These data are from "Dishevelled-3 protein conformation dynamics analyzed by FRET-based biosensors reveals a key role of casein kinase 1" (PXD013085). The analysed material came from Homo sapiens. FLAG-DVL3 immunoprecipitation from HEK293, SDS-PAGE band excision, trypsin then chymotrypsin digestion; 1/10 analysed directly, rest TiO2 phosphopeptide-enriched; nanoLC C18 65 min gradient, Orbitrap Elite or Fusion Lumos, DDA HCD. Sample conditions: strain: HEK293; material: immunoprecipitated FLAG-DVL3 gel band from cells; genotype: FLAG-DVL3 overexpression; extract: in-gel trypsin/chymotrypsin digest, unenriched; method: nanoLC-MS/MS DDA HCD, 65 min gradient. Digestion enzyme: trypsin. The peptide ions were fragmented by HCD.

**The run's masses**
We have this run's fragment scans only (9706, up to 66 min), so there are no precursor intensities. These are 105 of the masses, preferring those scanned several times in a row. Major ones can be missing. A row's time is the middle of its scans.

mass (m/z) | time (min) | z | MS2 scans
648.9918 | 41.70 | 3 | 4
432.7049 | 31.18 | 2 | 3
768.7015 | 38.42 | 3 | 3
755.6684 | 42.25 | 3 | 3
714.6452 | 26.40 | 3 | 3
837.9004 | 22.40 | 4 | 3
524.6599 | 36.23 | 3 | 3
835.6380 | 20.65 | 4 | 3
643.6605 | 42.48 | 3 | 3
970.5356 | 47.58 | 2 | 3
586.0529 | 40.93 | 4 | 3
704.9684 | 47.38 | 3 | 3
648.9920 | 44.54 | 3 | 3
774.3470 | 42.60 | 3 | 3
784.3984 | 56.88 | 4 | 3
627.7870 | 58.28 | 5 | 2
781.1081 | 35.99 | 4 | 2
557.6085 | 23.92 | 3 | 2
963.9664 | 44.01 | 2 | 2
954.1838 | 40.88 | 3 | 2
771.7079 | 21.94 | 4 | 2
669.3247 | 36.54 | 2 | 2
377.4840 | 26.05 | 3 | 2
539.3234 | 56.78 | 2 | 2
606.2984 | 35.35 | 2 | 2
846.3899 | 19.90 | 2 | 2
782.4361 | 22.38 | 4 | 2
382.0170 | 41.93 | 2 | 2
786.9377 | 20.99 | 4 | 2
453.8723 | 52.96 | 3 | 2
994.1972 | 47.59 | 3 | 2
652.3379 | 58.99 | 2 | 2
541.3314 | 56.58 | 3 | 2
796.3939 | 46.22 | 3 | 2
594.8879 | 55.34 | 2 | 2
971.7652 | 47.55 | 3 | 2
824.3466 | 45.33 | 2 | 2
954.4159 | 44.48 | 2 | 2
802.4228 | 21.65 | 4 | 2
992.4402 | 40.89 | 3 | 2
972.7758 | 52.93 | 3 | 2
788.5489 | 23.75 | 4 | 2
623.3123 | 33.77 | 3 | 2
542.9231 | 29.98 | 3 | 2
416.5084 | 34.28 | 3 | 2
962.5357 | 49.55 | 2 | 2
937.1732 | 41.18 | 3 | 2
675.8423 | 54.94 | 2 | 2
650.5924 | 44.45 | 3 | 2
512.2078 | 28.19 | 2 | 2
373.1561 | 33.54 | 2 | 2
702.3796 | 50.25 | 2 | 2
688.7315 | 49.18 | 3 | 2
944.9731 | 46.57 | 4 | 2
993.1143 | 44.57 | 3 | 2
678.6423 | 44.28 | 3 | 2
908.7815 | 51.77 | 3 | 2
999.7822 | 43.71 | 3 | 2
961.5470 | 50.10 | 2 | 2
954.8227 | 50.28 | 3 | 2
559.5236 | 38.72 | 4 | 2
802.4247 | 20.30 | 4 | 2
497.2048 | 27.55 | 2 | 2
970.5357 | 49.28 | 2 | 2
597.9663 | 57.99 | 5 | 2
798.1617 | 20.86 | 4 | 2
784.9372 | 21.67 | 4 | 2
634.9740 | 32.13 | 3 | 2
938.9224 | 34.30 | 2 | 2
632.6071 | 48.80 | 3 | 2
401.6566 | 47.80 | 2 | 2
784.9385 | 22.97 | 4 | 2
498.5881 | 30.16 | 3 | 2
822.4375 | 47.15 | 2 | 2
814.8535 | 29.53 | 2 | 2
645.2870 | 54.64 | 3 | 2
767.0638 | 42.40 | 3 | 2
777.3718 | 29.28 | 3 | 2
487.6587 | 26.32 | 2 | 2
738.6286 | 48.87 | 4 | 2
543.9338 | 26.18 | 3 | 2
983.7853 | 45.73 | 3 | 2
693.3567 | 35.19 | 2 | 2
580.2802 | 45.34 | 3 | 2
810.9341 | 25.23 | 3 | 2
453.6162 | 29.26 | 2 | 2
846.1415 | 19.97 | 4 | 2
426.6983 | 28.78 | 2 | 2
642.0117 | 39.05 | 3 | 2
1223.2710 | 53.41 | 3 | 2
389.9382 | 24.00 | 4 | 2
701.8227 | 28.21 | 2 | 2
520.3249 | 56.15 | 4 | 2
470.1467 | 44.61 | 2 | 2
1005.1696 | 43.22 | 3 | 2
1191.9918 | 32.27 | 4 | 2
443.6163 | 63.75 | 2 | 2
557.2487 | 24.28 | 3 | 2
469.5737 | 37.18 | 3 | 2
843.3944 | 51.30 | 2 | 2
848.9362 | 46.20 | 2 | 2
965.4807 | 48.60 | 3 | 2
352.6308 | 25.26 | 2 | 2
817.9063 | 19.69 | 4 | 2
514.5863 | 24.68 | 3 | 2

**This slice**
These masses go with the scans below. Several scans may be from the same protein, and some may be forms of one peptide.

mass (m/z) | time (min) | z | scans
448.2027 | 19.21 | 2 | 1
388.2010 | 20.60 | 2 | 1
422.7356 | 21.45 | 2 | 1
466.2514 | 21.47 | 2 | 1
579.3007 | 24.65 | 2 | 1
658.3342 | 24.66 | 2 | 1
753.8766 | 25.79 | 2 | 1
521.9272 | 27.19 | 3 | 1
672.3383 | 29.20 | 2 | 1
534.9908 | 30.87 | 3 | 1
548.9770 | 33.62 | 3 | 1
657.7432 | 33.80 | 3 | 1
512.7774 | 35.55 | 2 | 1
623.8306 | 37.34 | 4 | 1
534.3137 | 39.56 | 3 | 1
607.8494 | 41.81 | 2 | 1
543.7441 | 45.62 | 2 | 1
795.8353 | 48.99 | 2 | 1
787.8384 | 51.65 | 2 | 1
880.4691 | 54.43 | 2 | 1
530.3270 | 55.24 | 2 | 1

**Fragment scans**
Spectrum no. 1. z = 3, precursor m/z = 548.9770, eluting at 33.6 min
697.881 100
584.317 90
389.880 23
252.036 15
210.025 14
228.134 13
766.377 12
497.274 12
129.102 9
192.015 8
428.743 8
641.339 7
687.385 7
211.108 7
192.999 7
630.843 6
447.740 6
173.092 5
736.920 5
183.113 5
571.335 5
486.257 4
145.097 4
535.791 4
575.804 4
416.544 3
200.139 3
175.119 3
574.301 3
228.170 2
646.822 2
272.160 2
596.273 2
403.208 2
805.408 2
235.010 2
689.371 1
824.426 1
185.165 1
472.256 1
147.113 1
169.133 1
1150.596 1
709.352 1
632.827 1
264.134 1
Hits:
1. TAVLLSEEDRATVLK, probability 90%
From: DNA-directed RNA polymerase, mitochondrial (POLRMT, O00411)
Identified fragments: y_1-H2O at 129.102 | a_2 at 145.097 | y_1 at 147.113 | b_2 at 173.092 | b_3 at 272.160 | y_10 2+ at 574.301 | y_11 2+ at 630.843 | y_12 2+ at 687.385 | y_13 2+ at 736.920

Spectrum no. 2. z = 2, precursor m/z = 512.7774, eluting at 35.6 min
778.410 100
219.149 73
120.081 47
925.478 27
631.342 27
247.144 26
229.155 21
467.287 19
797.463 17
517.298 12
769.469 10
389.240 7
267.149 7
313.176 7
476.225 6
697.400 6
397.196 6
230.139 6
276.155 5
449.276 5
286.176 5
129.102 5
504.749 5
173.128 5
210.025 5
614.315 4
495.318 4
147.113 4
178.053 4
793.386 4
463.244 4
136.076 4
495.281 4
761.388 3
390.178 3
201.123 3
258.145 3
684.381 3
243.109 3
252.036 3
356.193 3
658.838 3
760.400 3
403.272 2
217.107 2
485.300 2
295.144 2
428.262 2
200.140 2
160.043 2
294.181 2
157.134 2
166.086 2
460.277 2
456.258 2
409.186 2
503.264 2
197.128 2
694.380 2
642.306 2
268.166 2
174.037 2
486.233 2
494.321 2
Hits:
1. VFFNGALEK, probability 99%
From: Constitutive coactivator of PPAR-gamma-like protein 1 (FAM120A, Q9NZB2)
Identified fragments: imm(F) at 120.081 | y_1-H2O at 129.102 | y_1 at 147.113 | a_2 at 219.149 | int NGA at 243.109 | b_2 at 247.144 | y_2-H2O at 258.145 | int FF-CO at 267.149 | y_2 at 276.155 | int FF at 295.144 | int NGAL at 356.193 | y_3 at 389.240 | int FNGA at 390.178 | int FFN at 409.186 | y_4 at 460.277 | y_8 2+ at 463.244 | y_5 at 517.298 | y_6-NH3 at 614.315 | y_6 at 631.342 | y_7-H2O at 760.400 | y_7-NH3 at 761.388 | y_7 at 778.410 | y_8 at 925.478

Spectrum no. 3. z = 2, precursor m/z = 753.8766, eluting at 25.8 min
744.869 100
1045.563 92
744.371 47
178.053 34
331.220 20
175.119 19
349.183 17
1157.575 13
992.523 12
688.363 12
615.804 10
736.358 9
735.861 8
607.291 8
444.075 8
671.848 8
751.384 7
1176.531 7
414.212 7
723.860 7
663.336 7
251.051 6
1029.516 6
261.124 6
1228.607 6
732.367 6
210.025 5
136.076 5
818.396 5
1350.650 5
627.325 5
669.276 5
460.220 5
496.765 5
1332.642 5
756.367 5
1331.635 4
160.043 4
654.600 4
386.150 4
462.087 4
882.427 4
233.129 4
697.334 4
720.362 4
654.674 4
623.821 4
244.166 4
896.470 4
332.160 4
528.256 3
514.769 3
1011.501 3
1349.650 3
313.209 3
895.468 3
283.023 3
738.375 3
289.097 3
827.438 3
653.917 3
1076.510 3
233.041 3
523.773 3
Hits:
1. LYHNVEGFTDRR, probability 99%
From: Segment polarity protein dishevelled homolog DVL-3 (DVL3, Q92997)
Identified fragments: imm(Y) at 136.076 | y_1 at 175.119 | y_2-H2O at 313.209 | y_2 at 331.220 | b_3 at 414.212 | b_4 at 528.256 | y_10-NH3 2+ at 607.291 | y_10 2+ at 615.804 | b_5 at 627.325 | y_11 2+ at 697.334 | p-H2O 2+ at 744.869 | y_6 at 751.384 | b_6 at 756.367 | y_9-NH3 at 1076.510 | b_10 at 1176.531 | b_11 at 1332.642

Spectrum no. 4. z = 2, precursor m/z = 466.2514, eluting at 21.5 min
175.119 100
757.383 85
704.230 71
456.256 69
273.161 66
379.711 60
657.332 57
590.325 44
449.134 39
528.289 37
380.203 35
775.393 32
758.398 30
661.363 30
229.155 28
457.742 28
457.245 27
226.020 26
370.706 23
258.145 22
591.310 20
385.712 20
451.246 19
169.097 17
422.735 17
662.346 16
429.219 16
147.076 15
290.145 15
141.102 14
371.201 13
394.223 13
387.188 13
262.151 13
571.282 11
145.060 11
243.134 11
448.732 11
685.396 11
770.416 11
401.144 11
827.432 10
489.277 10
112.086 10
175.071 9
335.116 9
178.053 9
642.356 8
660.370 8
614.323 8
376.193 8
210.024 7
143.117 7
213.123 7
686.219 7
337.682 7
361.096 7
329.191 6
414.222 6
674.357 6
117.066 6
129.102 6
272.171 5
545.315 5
Hits:
1. SGLEVRDR, probability 99%
From: Segment polarity protein dishevelled homolog DVL-3 (DVL3, Q92997) (or a close relative)
Identified fragments: imm(R-NH3) at 112.086 | a_2 at 117.066 | b_2 at 145.060 | y_1 at 175.119 | int LE at 243.134 | b_3 at 258.145 | y_4 2+ at 273.161 | y_2 at 290.145 | y_5 2+ at 337.682 | int VRD at 371.201 | y_6-NH3 2+ at 385.712 | b_4 at 387.188 | y_6 2+ at 394.223 | y_7-NH3 2+ at 414.222 | y_7 2+ at 422.735 | y_3-NH3 at 429.219 | p-H2O 2+ at 457.245 | p-NH3 2+ at 457.742 | y_4-NH3 at 528.289 | y_4 at 545.315 | b_6 at 642.356 | y_5-NH3 at 657.332 | y_5 at 674.357 | b_7 at 757.383 | y_6-NH3 at 770.416 | y_7-NH3 at 827.432

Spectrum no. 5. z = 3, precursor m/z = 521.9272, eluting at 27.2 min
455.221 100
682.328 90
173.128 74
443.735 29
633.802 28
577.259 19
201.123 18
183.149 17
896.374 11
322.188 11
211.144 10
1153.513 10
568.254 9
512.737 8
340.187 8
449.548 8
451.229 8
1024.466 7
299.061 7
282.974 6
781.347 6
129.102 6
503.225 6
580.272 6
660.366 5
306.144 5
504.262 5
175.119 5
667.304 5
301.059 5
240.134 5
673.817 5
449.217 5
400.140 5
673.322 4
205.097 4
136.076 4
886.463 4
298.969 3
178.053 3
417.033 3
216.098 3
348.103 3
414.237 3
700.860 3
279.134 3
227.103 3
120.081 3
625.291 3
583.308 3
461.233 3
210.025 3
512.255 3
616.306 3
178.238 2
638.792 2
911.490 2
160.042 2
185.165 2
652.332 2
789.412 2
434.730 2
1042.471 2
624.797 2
Hits:
1. TVPLEKDNSEEFR, probability 99%
From: Ataxin-2-like protein (ATXN2L, Q8WWM7)
Identified fragments: imm(F) at 120.081 | a_2 at 173.128 | y_1 at 175.119 | int PL-CO at 183.149 | b_2 at 201.123 | int PL at 211.144 | y_2 at 322.188 | int PLE at 340.187 | y_3 at 451.229 | y_11 3+ at 455.221 | y_8 2+ at 512.737 | y_9-H2O 2+ at 568.254 | y_9 2+ at 577.259 | y_4 at 580.272 | int PLEKD at 583.308 | y_10-H2O 2+ at 624.797 | y_10-NH3 2+ at 625.291 | y_10 2+ at 633.802 | y_5 at 667.304 | y_11-H2O 2+ at 673.322 | y_11-NH3 2+ at 673.817 | y_11 2+ at 682.328 | y_6 at 781.347 | y_7 at 896.374 | y_8 at 1024.466 | y_9 at 1153.513

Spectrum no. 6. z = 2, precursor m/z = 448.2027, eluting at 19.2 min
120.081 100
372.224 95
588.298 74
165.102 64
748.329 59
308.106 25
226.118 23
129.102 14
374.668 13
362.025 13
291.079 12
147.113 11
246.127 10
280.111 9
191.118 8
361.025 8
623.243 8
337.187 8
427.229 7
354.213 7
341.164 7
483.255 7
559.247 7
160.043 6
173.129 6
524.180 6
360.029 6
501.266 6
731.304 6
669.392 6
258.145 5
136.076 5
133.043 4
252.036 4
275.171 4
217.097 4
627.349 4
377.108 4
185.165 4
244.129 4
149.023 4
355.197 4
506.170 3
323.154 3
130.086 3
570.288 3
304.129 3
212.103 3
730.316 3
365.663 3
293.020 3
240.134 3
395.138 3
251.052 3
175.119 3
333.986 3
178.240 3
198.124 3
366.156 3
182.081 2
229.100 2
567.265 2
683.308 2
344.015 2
Hits:
1. FC[Carbamidomethyl]SEPQK, probability 99%
From: DNA-directed RNA polymerase, mitochondrial (POLRMT, O00411)
Identified fragments: imm(F) at 120.081 | y_1-H2O at 129.102 | y_1-NH3 at 130.086 | imm(C(cam)) at 133.043 | y_1 at 147.113 | int PQ-CO at 198.124 | int PQ at 226.118 | y_2-NH3 at 258.145 | y_2 at 275.171 | a_2 at 280.111 | b_2 at 308.106 | y_3-H2O at 354.213 | y_3-NH3 at 355.197 | y_6-H2O 2+ at 365.663 | y_6-NH3 2+ at 366.156 | y_3 at 372.224 | y_6 2+ at 374.668 | b_3 at 395.138 | y_4-H2O at 483.255 | y_4 at 501.266 | b_4-H2O at 506.170 | b_4 at 524.180 | y_5-H2O at 570.288 | y_5 at 588.298 | y_6-H2O at 730.316 | y_6-NH3 at 731.304 | y_6 at 748.329

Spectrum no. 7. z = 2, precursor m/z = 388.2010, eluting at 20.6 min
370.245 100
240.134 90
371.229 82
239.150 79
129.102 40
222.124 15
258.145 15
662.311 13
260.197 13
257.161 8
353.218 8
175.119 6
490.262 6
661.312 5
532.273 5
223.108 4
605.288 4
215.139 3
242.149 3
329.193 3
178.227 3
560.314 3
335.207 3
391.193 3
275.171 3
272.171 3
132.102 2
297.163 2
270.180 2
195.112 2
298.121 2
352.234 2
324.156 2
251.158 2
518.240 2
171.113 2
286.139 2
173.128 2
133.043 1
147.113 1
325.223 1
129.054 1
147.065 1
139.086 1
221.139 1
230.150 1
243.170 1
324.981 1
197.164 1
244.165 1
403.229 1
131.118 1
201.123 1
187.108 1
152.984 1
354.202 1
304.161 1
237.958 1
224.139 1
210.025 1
Hits:
1. LGDVSER, probability 85%
From: Coatomer subunit alpha (COPA, P53621) (or a close relative)
Identified fragments: b_2 at 171.113 | y_1 at 175.119 | a_3 at 258.145 | b_3 at 286.139 | y_2 at 304.161 | y_3 at 391.193 | y_4 at 490.262 | y_5 at 605.288 | y_6 at 662.311

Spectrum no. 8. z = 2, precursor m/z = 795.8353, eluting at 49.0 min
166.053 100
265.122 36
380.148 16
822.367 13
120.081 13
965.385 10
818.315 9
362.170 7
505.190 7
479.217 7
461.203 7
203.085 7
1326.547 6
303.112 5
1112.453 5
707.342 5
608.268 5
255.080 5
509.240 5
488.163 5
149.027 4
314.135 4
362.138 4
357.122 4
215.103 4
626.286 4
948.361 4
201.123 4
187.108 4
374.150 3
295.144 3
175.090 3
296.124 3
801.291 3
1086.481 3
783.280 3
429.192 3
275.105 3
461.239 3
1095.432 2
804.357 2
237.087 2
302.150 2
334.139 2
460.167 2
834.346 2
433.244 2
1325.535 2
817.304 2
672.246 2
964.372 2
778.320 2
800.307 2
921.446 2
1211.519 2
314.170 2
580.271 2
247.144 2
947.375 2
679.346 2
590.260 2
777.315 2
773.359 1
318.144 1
Hits:
1. MAMGNPSEFFVDVM[Oxidation], probability 99%
From: Segment polarity protein dishevelled homolog DVL-3 (DVL3, Q92997) (or a close relative)
Identified fragments: imm(F) at 120.081 | y_1 at 166.053 | a_2 at 175.090 | int VD-CO at 187.108 | y_2-CH4SO at 201.123 | b_2 at 203.085 | int VD at 215.103 | int FV at 247.144 | y_2 at 265.122 | int FF at 295.144 | int PSE-H2O at 296.124 | int MGN at 303.112 | int PSE at 314.135 | int VDV at 314.170 | y_3-H2O at 362.138 | int FVD at 362.170 | int AMGN at 374.150 | y_3 at 380.148 | y_4-H2O at 461.203 | int FVDV at 461.239 | y_4 at 479.217 | b_5-NH3 at 488.163 | b_5 at 505.190 | int FFVD at 509.240 | int PSEFF at 608.268 | y_5 at 626.286 | b_7-NH3 at 672.246 | int PSEFFV at 707.342 | y_6 at 773.359 | b_8-H2O at 800.307 | b_8-NH3 at 801.291 | b_8 at 818.315 | b_9-H2O at 947.375 | b_9-NH3 at 948.361 | b_9 at 965.385 | y_9 at 1086.481 | b_10-NH3 at 1095.432 | b_10 at 1112.453 | b_11 at 1211.519 | b_12 at 1326.547

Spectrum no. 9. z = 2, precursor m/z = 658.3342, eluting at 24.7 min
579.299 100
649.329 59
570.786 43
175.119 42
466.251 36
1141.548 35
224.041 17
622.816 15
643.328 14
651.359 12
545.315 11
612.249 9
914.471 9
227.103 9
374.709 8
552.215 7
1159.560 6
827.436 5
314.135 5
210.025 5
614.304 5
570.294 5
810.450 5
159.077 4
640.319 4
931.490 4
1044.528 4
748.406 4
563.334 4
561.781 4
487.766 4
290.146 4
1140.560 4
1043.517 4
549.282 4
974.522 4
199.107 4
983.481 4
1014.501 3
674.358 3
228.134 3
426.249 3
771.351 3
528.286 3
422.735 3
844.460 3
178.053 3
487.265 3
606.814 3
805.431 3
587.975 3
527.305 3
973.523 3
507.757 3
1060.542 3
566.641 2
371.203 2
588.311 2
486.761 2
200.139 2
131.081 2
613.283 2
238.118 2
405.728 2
Against scan 4, this peptide measures about 384.17 Da heavier. Recurring here: that scan's y_1, y_2, y_4, y_5 and y_7 2+. Shifted by that mass: scan 4's b_4 to 771.351 (b_8 here), b_7 to 1141.548 (b_11 here).
Hits:
1. ASPESGLEVRDR, probability 99%
From: Segment polarity protein dishevelled homolog DVL-3 (DVL3, Q92997)
Identified fragments: a_2 at 131.081 | b_2 at 159.077 | y_1 at 175.119 | int PE-CO at 199.107 | int PE at 227.103 | a_3 at 228.134 | b_3-H2O at 238.118 | y_2 at 290.146 | int SPE at 314.135 | int VRD at 371.203 | y_7 2+ at 422.735 | y_8 2+ at 466.251 | y_4-H2O at 527.305 | y_4-NH3 at 528.286 | y_4 at 545.315 | y_10-H2O 2+ at 570.294 | y_10-NH3 2+ at 570.786 | y_10 2+ at 579.299 | int PESGLE at 613.283 | y_11-NH3 2+ at 614.304 | y_11 2+ at 622.816 | p-H2O 2+ at 649.329 | y_5 at 674.358 | b_8 at 771.351 | y_7-NH3 at 827.436 | y_7 at 844.460 | y_8-NH3 at 914.471 | y_8 at 931.490 | y_9-NH3 at 1043.517 | y_9-NH3 isotope at 1044.528 | y_9 at 1060.542 | y_10-NH3 at 1140.560 | b_11 at 1141.548

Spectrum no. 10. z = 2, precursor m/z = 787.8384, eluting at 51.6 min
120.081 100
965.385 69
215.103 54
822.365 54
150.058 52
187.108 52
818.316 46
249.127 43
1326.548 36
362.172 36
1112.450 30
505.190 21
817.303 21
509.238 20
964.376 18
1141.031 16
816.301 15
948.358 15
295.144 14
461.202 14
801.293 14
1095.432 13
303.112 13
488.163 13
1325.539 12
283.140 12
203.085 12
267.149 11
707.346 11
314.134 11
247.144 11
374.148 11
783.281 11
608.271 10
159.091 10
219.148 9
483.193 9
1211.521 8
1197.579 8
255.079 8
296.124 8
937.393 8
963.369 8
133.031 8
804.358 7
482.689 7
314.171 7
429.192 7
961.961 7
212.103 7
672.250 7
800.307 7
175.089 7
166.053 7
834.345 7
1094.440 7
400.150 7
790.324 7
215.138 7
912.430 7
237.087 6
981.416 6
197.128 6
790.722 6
Against scan 8, the neutral mass is about 15.99 Da lighter. The peaks in common include scan 8's b_2, b_5, b_8, b_9, b_10, b_11 and b_12. Shifted by that mass: that scan's y_1 to 150.058, y_2 to 249.127.
Hits:
1. MAMGNPSEFFVDVM, probability 99%
From: Segment polarity protein dishevelled homolog DVL-3 (DVL3, Q92997) (or a close relative)
Identified fragments: imm(F) at 120.081 | y_1 at 150.058 | a_2 at 175.089 | int VD-CO at 187.108 | b_2 at 203.085 | int NP at 212.103 | int VD at 215.103 | int FV-CO at 219.148 | int FV at 247.144 | y_2 at 249.127 | int FF-CO at 267.149 | int FF at 295.144 | int PSE-H2O at 296.124 | int MGN at 303.112 | int PSE at 314.134 | int VDV at 314.171 | int FVD at 362.172 | int AMGN at 374.148 | int PSEF at 461.202 | b_5-NH3 at 488.163 | b_5 at 505.190 | int FFVD at 509.238 | int PSEFF at 608.271 | b_7-NH3 at 672.250 | a_8 at 790.324 | b_8-H2O at 800.307 | b_8-NH3 at 801.293 | b_8 at 818.316 | a_9 at 937.393 | b_9-NH3 at 948.358 | b_9 at 965.385 | b_10-H2O at 1094.440 | b_10-NH3 at 1095.432 | b_10 at 1112.450 | b_11 at 1211.521 | b_12 at 1326.548

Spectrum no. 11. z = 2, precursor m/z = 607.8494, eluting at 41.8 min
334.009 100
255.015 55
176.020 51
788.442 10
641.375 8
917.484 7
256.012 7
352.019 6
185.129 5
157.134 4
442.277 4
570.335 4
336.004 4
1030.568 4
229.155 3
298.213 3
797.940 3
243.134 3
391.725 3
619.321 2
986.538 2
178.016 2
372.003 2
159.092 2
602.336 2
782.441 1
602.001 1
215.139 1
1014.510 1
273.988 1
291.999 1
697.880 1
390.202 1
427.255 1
Hits:
1. ALLEFAQGRPL, probability 99%
From: DNA-directed RNA polymerase, mitochondrial (POLRMT, O00411)
Identified fragments: a_2 at 157.134 | b_2 at 185.129 | y_2 at 229.155 | b_3 at 298.213 | b_4 at 427.255 | y_4 at 442.277 | y_5 at 570.335 | y_6 at 641.375 | y_7 at 788.442 | y_8 at 917.484 | b_9 at 986.538 | y_9 at 1030.568

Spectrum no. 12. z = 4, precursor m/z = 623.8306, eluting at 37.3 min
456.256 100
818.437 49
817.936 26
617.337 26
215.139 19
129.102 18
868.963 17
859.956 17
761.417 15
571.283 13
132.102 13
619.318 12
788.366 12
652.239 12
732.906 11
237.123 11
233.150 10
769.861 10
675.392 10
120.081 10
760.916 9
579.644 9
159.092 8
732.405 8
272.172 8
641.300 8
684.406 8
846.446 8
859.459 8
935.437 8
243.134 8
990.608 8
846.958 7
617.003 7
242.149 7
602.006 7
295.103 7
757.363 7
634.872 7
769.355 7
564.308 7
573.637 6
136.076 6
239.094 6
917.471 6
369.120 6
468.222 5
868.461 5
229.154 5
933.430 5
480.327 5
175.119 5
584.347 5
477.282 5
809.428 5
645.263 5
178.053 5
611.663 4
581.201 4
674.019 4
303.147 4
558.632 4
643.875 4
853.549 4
Hits:
1. EIVHKPGPITLTVAKC[Trioxidation]WDPSPR, probability 35%
From: Segment polarity protein dishevelled homolog DVL-3 (DVL3, Q92997), if the peptide is right
Identified fragments: imm(W) at 159.092 | y_1 at 175.119 | a_2 at 215.139 | b_2 at 243.134 | y_2 at 272.172 | y_4 at 456.256 | b_9-H2O 2+ at 477.282 | y_5 at 571.283 | int KC[Trioxidation]WD at 581.201 | b_11-H2O 2+ at 584.347 | b_12-H2O 2+ at 634.872 | b_12 2+ at 643.875 | b_13-H2O 2+ at 684.406 | y_6 at 757.363 | b_16-NH3 2+ at 859.956

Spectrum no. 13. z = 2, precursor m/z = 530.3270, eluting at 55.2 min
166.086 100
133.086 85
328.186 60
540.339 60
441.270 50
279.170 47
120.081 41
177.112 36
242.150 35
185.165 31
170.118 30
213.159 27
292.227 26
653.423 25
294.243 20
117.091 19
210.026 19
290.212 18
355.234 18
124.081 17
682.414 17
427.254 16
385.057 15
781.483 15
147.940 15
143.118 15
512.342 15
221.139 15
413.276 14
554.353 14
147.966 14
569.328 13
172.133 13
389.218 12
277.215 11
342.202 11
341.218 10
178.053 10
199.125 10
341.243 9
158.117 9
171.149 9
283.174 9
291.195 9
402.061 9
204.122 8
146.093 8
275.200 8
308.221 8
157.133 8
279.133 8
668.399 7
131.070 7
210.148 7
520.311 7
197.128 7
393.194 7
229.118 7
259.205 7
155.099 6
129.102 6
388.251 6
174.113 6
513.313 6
Hits:
1. VLDLVLQLF, probability 99%
From: DNA-directed RNA polymerase, mitochondrial (POLRMT, O00411)
Identified fragments: imm(F) at 120.081 | y_1 at 166.086 | a_2 at 185.165 | b_2 at 213.159 | y_2 at 279.170 | b_3 at 328.186 | int VLQ at 341.218 | int LDL at 342.202 | int LQL at 355.234 | y_3-H2O at 389.218 | a_4 at 413.276 | b_4 at 441.270 | a_5 at 512.342 | y_4 at 520.311 | b_5 at 540.339 | b_6 at 653.423 | b_7 at 781.483

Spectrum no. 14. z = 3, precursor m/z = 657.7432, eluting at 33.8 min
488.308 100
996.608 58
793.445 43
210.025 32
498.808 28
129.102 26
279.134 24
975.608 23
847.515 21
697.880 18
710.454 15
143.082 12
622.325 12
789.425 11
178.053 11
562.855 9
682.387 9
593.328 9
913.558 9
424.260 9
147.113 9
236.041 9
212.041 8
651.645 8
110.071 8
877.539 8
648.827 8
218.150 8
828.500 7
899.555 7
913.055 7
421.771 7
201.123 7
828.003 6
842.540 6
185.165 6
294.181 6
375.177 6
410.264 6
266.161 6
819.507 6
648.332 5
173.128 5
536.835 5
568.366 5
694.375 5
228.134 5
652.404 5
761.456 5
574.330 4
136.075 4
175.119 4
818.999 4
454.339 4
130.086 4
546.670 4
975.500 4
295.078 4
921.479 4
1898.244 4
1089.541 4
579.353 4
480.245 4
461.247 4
Hits:
1. VLREIVHKPGPITLTVAK, probability 90%
From: Segment polarity protein dishevelled homolog DVL-3 (DVL3, Q92997)
Identified fragments: imm(H) at 110.071 | y_1-H2O at 129.102 | y_1-NH3 at 130.086 | y_1 at 147.113 | a_2 at 185.165 | y_2-NH3 at 201.123 | y_2 at 218.150 | int HK at 266.161 | y_8 2+ at 421.771 | b_7 2+ at 424.260 | b_8 2+ at 488.308 | y_10 2+ at 498.808 | b_9 2+ at 536.835 | y_11 2+ at 562.855 | int PGPITL at 579.353 | b_6 at 710.454 | b_15-H2O 2+ at 818.999 | b_15-H2O 2+ isotope at 819.507 | b_15 2+ at 828.003 | b_15 2+ isotope at 828.500 | y_8 at 842.540 | b_7 at 847.515 | b_16 2+ at 877.539 | y_9 at 899.555 | b_17 2+ at 913.055 | b_17 2+ isotope at 913.558 | b_8 at 975.608 | y_10 at 996.608

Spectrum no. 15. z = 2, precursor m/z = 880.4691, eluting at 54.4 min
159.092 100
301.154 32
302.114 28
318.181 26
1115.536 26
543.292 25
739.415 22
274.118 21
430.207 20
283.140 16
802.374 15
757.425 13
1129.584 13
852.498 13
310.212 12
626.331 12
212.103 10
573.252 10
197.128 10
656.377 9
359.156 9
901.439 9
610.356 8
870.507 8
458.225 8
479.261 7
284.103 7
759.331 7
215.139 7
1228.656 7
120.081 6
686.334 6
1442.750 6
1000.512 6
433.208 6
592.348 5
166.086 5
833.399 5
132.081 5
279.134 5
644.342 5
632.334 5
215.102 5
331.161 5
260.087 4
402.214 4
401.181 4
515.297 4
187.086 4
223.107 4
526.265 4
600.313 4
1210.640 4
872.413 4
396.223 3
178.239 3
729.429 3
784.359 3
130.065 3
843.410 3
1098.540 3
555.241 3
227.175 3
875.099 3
Hits:
1. ITIPNAFIGSDVVDWL, probability 50%
2. ITIPNAFLGSDVVDWL, probability 50%
From: Segment polarity protein dishevelled homolog DVL-3 (DVL3, Q92997) (or a close relative)
Identified fragments (top candidate): imm(F) at 120.081 | imm(W) at 159.092 | b_2-H2O at 197.128 | int PN at 212.103 | int DV at 215.102 | b_2 at 215.139 | int GSD at 260.087 | int DW-CO at 274.118 | int PNA at 283.140 | int DW at 302.114 | b_3-H2O at 310.212 | y_2 at 318.181 | int GSDV at 359.156 | int IPNA at 396.223 | int VDW at 401.181 | int PNAF at 430.207 | y_3 at 433.208 | int PNAFI at 543.292 | b_6-H2O at 592.348 | int PNAFIG at 600.313 | b_6 at 610.356 | a_7 at 729.429 | b_7-H2O at 739.415 | b_7 at 757.425 | y_7 at 833.399 | b_8-H2O at 852.498 | b_8 at 870.507 | y_8-H2O at 872.413 | b_11 at 1129.584 | b_12-H2O at 1210.640 | b_12 at 1228.656 | b_14 at 1442.750

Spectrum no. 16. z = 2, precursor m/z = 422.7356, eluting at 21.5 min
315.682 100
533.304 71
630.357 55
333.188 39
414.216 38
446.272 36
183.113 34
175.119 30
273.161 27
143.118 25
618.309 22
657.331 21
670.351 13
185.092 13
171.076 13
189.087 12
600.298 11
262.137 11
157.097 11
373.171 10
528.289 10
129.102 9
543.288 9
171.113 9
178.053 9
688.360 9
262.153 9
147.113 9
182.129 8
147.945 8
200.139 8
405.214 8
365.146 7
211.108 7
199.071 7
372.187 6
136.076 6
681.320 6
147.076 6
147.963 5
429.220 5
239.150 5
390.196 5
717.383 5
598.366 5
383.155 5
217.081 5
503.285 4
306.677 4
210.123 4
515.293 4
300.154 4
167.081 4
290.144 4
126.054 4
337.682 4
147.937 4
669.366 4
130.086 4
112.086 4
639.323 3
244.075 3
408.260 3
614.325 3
Compared with scan 4, the neutral mass is about 87.03 Da lighter. Recurring here: that scan's y_1, y_2, y_4 2+ and y_5 2+. Shifted by that mass: that scan's b_3 to 171.113 (b_2 here), b_4 to 300.154 (b_3 here), b_7 to 670.351 (b_6 here).
Hits:
1. GLEVRDR, probability 80%
From: Segment polarity protein dishevelled homolog DVL-3 (DVL3, Q92997) (or a close relative), if the peptide is right
Identified fragments: imm(R-NH3) at 112.086 | a_2 at 143.118 | b_2 at 171.113 | y_1 at 175.119 | y_4 2+ at 273.161 | y_2 at 290.144 | b_3 at 300.154 | y_5 2+ at 337.682 | y_3-NH3 at 429.220 | y_4-NH3 at 528.289 | y_5-NH3 at 657.331 | b_6 at 670.351

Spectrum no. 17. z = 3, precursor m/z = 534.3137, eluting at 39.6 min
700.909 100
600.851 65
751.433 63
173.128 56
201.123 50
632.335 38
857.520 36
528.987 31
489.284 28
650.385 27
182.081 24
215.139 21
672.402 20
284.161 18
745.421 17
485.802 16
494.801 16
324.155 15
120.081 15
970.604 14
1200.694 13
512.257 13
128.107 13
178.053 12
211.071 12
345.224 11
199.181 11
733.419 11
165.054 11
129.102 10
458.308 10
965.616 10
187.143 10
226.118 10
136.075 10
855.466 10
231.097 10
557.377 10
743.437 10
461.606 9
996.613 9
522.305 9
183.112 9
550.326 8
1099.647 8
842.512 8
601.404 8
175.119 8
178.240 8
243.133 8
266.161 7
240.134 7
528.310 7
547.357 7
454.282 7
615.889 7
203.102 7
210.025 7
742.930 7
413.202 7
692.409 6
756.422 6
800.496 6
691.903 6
Hits:
1. VTTVTEIGKDVIGLR, probability 99%
From: Coatomer subunit alpha (COPA, P53621)
Identified fragments: a_2 at 173.128 | y_1 at 175.119 | b_2-H2O at 183.112 | b_2 at 201.123 | int TT at 203.102 | int EI-CO at 215.139 | int TE at 231.097 | int EI at 243.133 | b_3-H2O at 284.161 | y_3 at 345.224 | y_4 at 458.308 | y_9 2+ at 485.802 | p-H2O 3+ at 528.310 | y_10 2+ at 550.326 | y_5 at 557.377 | y_11 2+ at 600.851 | y_12 2+ at 650.385 | y_6 at 672.402 | y_13-H2O 2+ at 691.903 | y_13-H2O 2+ isotope at 692.409 | y_13 2+ at 700.909 | y_14 2+ at 751.433 | y_7 at 800.496 | y_8 at 857.520 | y_9 at 970.604 | y_10 at 1099.647 | y_11 at 1200.694

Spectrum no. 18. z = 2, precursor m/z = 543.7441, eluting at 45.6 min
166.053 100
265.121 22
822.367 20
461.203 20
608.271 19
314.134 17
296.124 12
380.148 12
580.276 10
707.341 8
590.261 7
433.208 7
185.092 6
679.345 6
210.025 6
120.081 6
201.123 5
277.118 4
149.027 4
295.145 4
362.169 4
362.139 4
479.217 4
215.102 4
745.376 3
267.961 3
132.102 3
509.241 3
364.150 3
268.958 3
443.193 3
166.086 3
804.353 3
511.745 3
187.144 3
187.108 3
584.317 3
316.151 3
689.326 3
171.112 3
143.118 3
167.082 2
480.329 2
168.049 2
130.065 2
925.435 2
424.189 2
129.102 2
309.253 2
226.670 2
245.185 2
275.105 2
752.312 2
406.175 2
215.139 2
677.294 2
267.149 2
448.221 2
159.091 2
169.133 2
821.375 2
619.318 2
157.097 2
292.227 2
Compared with scan 8, the neutral mass is about 504.18 Da lighter. Shared peaks include that scan's y_1, y_2, y_3 and y_4. Shifted by that mass: scan 8's b_8 to 314.134 (b_3 here), b_9 to 461.203 (b_4 here), b_10 to 608.271 (b_5 here), b_11 to 707.341 (b_6 here), b_12 to 822.367 (b_7 here).
Hits:
1. PSEFFVDVM[Oxidation], probability 99%
From: Segment polarity protein dishevelled homolog DVL-3 (DVL3, Q92997) (or a close relative)
Identified fragments: imm(F) at 120.081 | a_2 at 157.097 | y_1 at 166.053 | b_2-H2O at 167.082 | b_2 at 185.092 | int VD-CO at 187.108 | y_2-CH4SO at 201.123 | int VD at 215.102 | y_2 at 265.121 | int FF-CO at 267.149 | int EF at 277.118 | int FF at 295.145 | b_3-H2O at 296.124 | b_3 at 314.134 | y_3-CH4SO at 316.151 | y_3-H2O at 362.139 | int FVD at 362.169 | int SEF at 364.150 | y_3 at 380.148 | int EFF-H2O at 406.175 | int EFF at 424.189 | a_4 at 433.208 | b_4-H2O at 443.193 | b_4 at 461.203 | y_4 at 479.217 | int FFVD at 509.241 | p-CH4SO 2+ at 511.745 | a_5 at 580.276 | b_5-H2O at 590.261 | b_5 at 608.271 | a_6 at 679.345 | b_6-H2O at 689.326 | b_6 at 707.341 | b_7-H2O at 804.353 | b_7 at 822.367 | y_8-CH4SO at 925.435

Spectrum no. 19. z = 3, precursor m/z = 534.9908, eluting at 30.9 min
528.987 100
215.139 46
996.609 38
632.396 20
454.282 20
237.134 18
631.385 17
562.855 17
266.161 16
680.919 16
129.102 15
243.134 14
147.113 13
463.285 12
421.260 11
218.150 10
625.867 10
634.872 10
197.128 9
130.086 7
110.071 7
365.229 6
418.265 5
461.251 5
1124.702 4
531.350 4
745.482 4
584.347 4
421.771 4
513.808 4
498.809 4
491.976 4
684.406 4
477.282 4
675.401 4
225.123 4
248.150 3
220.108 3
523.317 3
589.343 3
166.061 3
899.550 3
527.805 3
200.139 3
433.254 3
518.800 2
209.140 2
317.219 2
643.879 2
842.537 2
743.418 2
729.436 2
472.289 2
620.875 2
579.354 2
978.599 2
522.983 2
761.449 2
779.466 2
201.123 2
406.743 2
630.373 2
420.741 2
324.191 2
Relative to scan 14, this peptide measures about 368.26 Da lighter. Shared peaks include scan 14's y_1, y_2, y_8, y_8 2+, y_9, y_10, y_10 2+ and y_11 2+. Moved by the same mass, divided by the ion's charge: that scan's b_15 2+ to 643.879 (b_12 2+ here).
Hits:
1. EIVHKPGPITLTVAK, probability 99%
From: Segment polarity protein dishevelled homolog DVL-3 (DVL3, Q92997)
Identified fragments: imm(H) at 110.071 | y_1-H2O at 129.102 | y_1-NH3 at 130.086 | y_1 at 147.113 | y_2-H2O at 200.139 | y_2-NH3 at 201.123 | int VH-CO at 209.140 | a_2 at 215.139 | y_2 at 218.150 | b_2-H2O at 225.123 | int VH at 237.134 | b_2 at 243.134 | int HK at 266.161 | y_3 at 317.219 | b_3-H2O at 324.191 | int VHK at 365.229 | y_4 at 418.265 | b_8-H2O 2+ at 420.741 | y_12 3+ at 421.260 | y_8 2+ at 421.771 | y_13 3+ at 454.282 | b_4-H2O at 461.251 | b_9-H2O 2+ at 477.282 | y_14 3+ at 491.976 | y_10 2+ at 498.809 | b_10-H2O 2+ at 527.805 | p-H2O 3+ at 528.987 | y_5 at 531.350 | y_11 2+ at 562.855 | int PGPITL at 579.354 | b_11-H2O 2+ at 584.347 | b_5-H2O at 589.343 | y_12 2+ at 631.385 | y_6 at 632.396 | b_12-H2O 2+ at 634.872 | b_12 2+ at 643.879 | y_13 2+ at 680.919 | b_13-H2O 2+ at 684.406 | b_7-H2O at 743.418 | y_7 at 745.482 | y_8 at 842.537 | y_9 at 899.550 | y_10-H2O at 978.599 | y_10 at 996.609 | y_11 at 1124.702

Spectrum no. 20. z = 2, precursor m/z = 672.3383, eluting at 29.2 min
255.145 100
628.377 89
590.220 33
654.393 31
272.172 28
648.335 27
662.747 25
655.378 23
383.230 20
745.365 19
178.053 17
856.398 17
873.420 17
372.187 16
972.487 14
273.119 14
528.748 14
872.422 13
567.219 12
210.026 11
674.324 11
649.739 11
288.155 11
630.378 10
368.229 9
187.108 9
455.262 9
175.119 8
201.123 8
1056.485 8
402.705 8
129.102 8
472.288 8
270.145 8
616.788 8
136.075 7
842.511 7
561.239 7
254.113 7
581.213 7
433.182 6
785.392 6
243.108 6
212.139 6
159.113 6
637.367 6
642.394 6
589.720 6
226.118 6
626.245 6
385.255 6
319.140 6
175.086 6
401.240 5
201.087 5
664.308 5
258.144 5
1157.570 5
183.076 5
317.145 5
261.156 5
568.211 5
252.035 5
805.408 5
Hits:
1. VSGQVQALQNHY, probability 99%
From: DNA-directed RNA polymerase, mitochondrial (POLRMT, O00411)
Identified fragments: imm(Y) at 136.075 | a_2 at 159.113 | b_2 at 187.108 | b_3-H2O at 226.118 | y_2 at 319.140 | b_4 at 372.187 | y_3 at 433.182 | y_4 at 561.239 | y_5 at 674.324 | y_6 at 745.365 | y_7-NH3 at 856.398 | y_7 at 873.420 | y_8 at 972.487 | y_10 at 1157.570

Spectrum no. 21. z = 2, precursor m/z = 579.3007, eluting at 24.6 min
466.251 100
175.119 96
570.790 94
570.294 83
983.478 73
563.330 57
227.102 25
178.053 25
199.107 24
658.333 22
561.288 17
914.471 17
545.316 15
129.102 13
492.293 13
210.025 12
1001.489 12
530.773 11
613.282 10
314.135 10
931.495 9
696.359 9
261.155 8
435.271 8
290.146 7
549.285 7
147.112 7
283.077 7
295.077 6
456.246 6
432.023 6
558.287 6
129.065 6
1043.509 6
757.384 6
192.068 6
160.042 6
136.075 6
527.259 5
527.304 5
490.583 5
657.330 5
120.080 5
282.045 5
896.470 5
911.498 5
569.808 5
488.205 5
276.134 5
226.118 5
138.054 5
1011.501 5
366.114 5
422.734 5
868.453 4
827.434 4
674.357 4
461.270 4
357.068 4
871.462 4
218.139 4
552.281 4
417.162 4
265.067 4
Compared with scan 9, this peptide measures about 158.07 Da lighter. The peaks in common include that scan's y_1, y_2, y_4, y_5, y_7 2+, y_8 and y_8 2+. Shifted by that mass: scan 9's b_8 to 613.282 (b_6 here), b_11 to 983.478 (b_9 here).
Hits:
1. PESGLEVRDR, probability 99%
From: Segment polarity protein dishevelled homolog DVL-3 (DVL3, Q92997) (or a close relative)
Identified fragments: y_1 at 175.119 | a_2 at 199.107 | b_2 at 227.102 | y_2 at 290.146 | b_3 at 314.135 | y_7 2+ at 422.734 | y_8 2+ at 466.251 | y_4-H2O at 527.304 | y_9 2+ at 530.773 | y_4 at 545.316 | p-H2O 2+ at 570.294 | p-NH3 2+ at 570.790 | b_6 at 613.282 | y_5-NH3 at 657.330 | y_5 at 674.357 | y_7-NH3 at 827.434 | b_8 at 868.453 | y_8-NH3 at 914.471 | y_8 at 931.495 | b_9 at 983.478 | y_9-NH3 at 1043.509

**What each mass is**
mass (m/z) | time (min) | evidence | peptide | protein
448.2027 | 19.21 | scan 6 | FC[Carbamidomethyl]SEPQK | POLRMT
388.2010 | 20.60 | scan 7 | LGDVSER | COPA (or a close relative)
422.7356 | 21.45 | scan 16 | GLEVRDR (uncertain) | DVL3 (or a close relative), if the peptide is right
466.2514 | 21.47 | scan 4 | SGLEVRDR | DVL3 (or a close relative)
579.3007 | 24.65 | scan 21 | PESGLEVRDR | DVL3 (or a close relative)
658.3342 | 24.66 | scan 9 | ASPESGLEVRDR | DVL3
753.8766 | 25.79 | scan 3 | LYHNVEGFTDRR | DVL3
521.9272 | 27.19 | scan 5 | TVPLEKDNSEEFR | ATXN2L
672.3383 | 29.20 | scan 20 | VSGQVQALQNHY | POLRMT
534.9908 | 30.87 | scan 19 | EIVHKPGPITLTVAK | DVL3
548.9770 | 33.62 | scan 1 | TAVLLSEEDRATVLK | POLRMT
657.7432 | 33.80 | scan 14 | VLREIVHKPGPITLTVAK | DVL3
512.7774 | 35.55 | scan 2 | VFFNGALEK | FAM120A
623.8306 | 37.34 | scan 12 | EIVHKPGPITLTVAKC[Trioxidation]WDPSPR (only a guess) | DVL3, if the peptide is right
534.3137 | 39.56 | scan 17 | VTTVTEIGKDVIGLR | COPA
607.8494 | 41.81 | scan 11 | ALLEFAQGRPL | POLRMT
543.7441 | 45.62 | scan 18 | PSEFFVDVM[Oxidation] | DVL3 (or a close relative)
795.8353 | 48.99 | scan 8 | MAMGNPSEFFVDVM[Oxidation] | DVL3 (or a close relative)
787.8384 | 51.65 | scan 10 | MAMGNPSEFFVDVM | DVL3 (or a close relative)
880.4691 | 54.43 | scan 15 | ITIPNAFIGSDVVDWL (I or L uncertain) | DVL3 (or a close relative)
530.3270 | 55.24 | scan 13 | VLDLVLQLF | POLRMT

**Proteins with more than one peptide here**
- Scans 1, 6, 11, 13 and 20: 5 peptides of DNA-directed RNA polymerase, mitochondrial (POLRMT, O00411). These scans cover residues 335-349, 519-530, 713-721, 823-833 and 1191-1197 of its 1230 residues.
- Scans 3, 4, 8, 9, 10, 14, 15, 18, 19 and 21: 9 peptides of Segment polarity protein dishevelled homolog DVL-3 (DVL3, Q92997). These scans cover residues 318-335, 420-431, 436-462 and 703-716 of its 716 residues. 5 of the peptides could also come from a close relative. Scans 12 and 16 may belong here too.
- Scans 7 and 17: 2 peptides of Coatomer subunit alpha (COPA, P53621). These scans cover residues 739-745 and 1203-1217 of its 1224 residues. 1 of the peptides could also come from a close relative.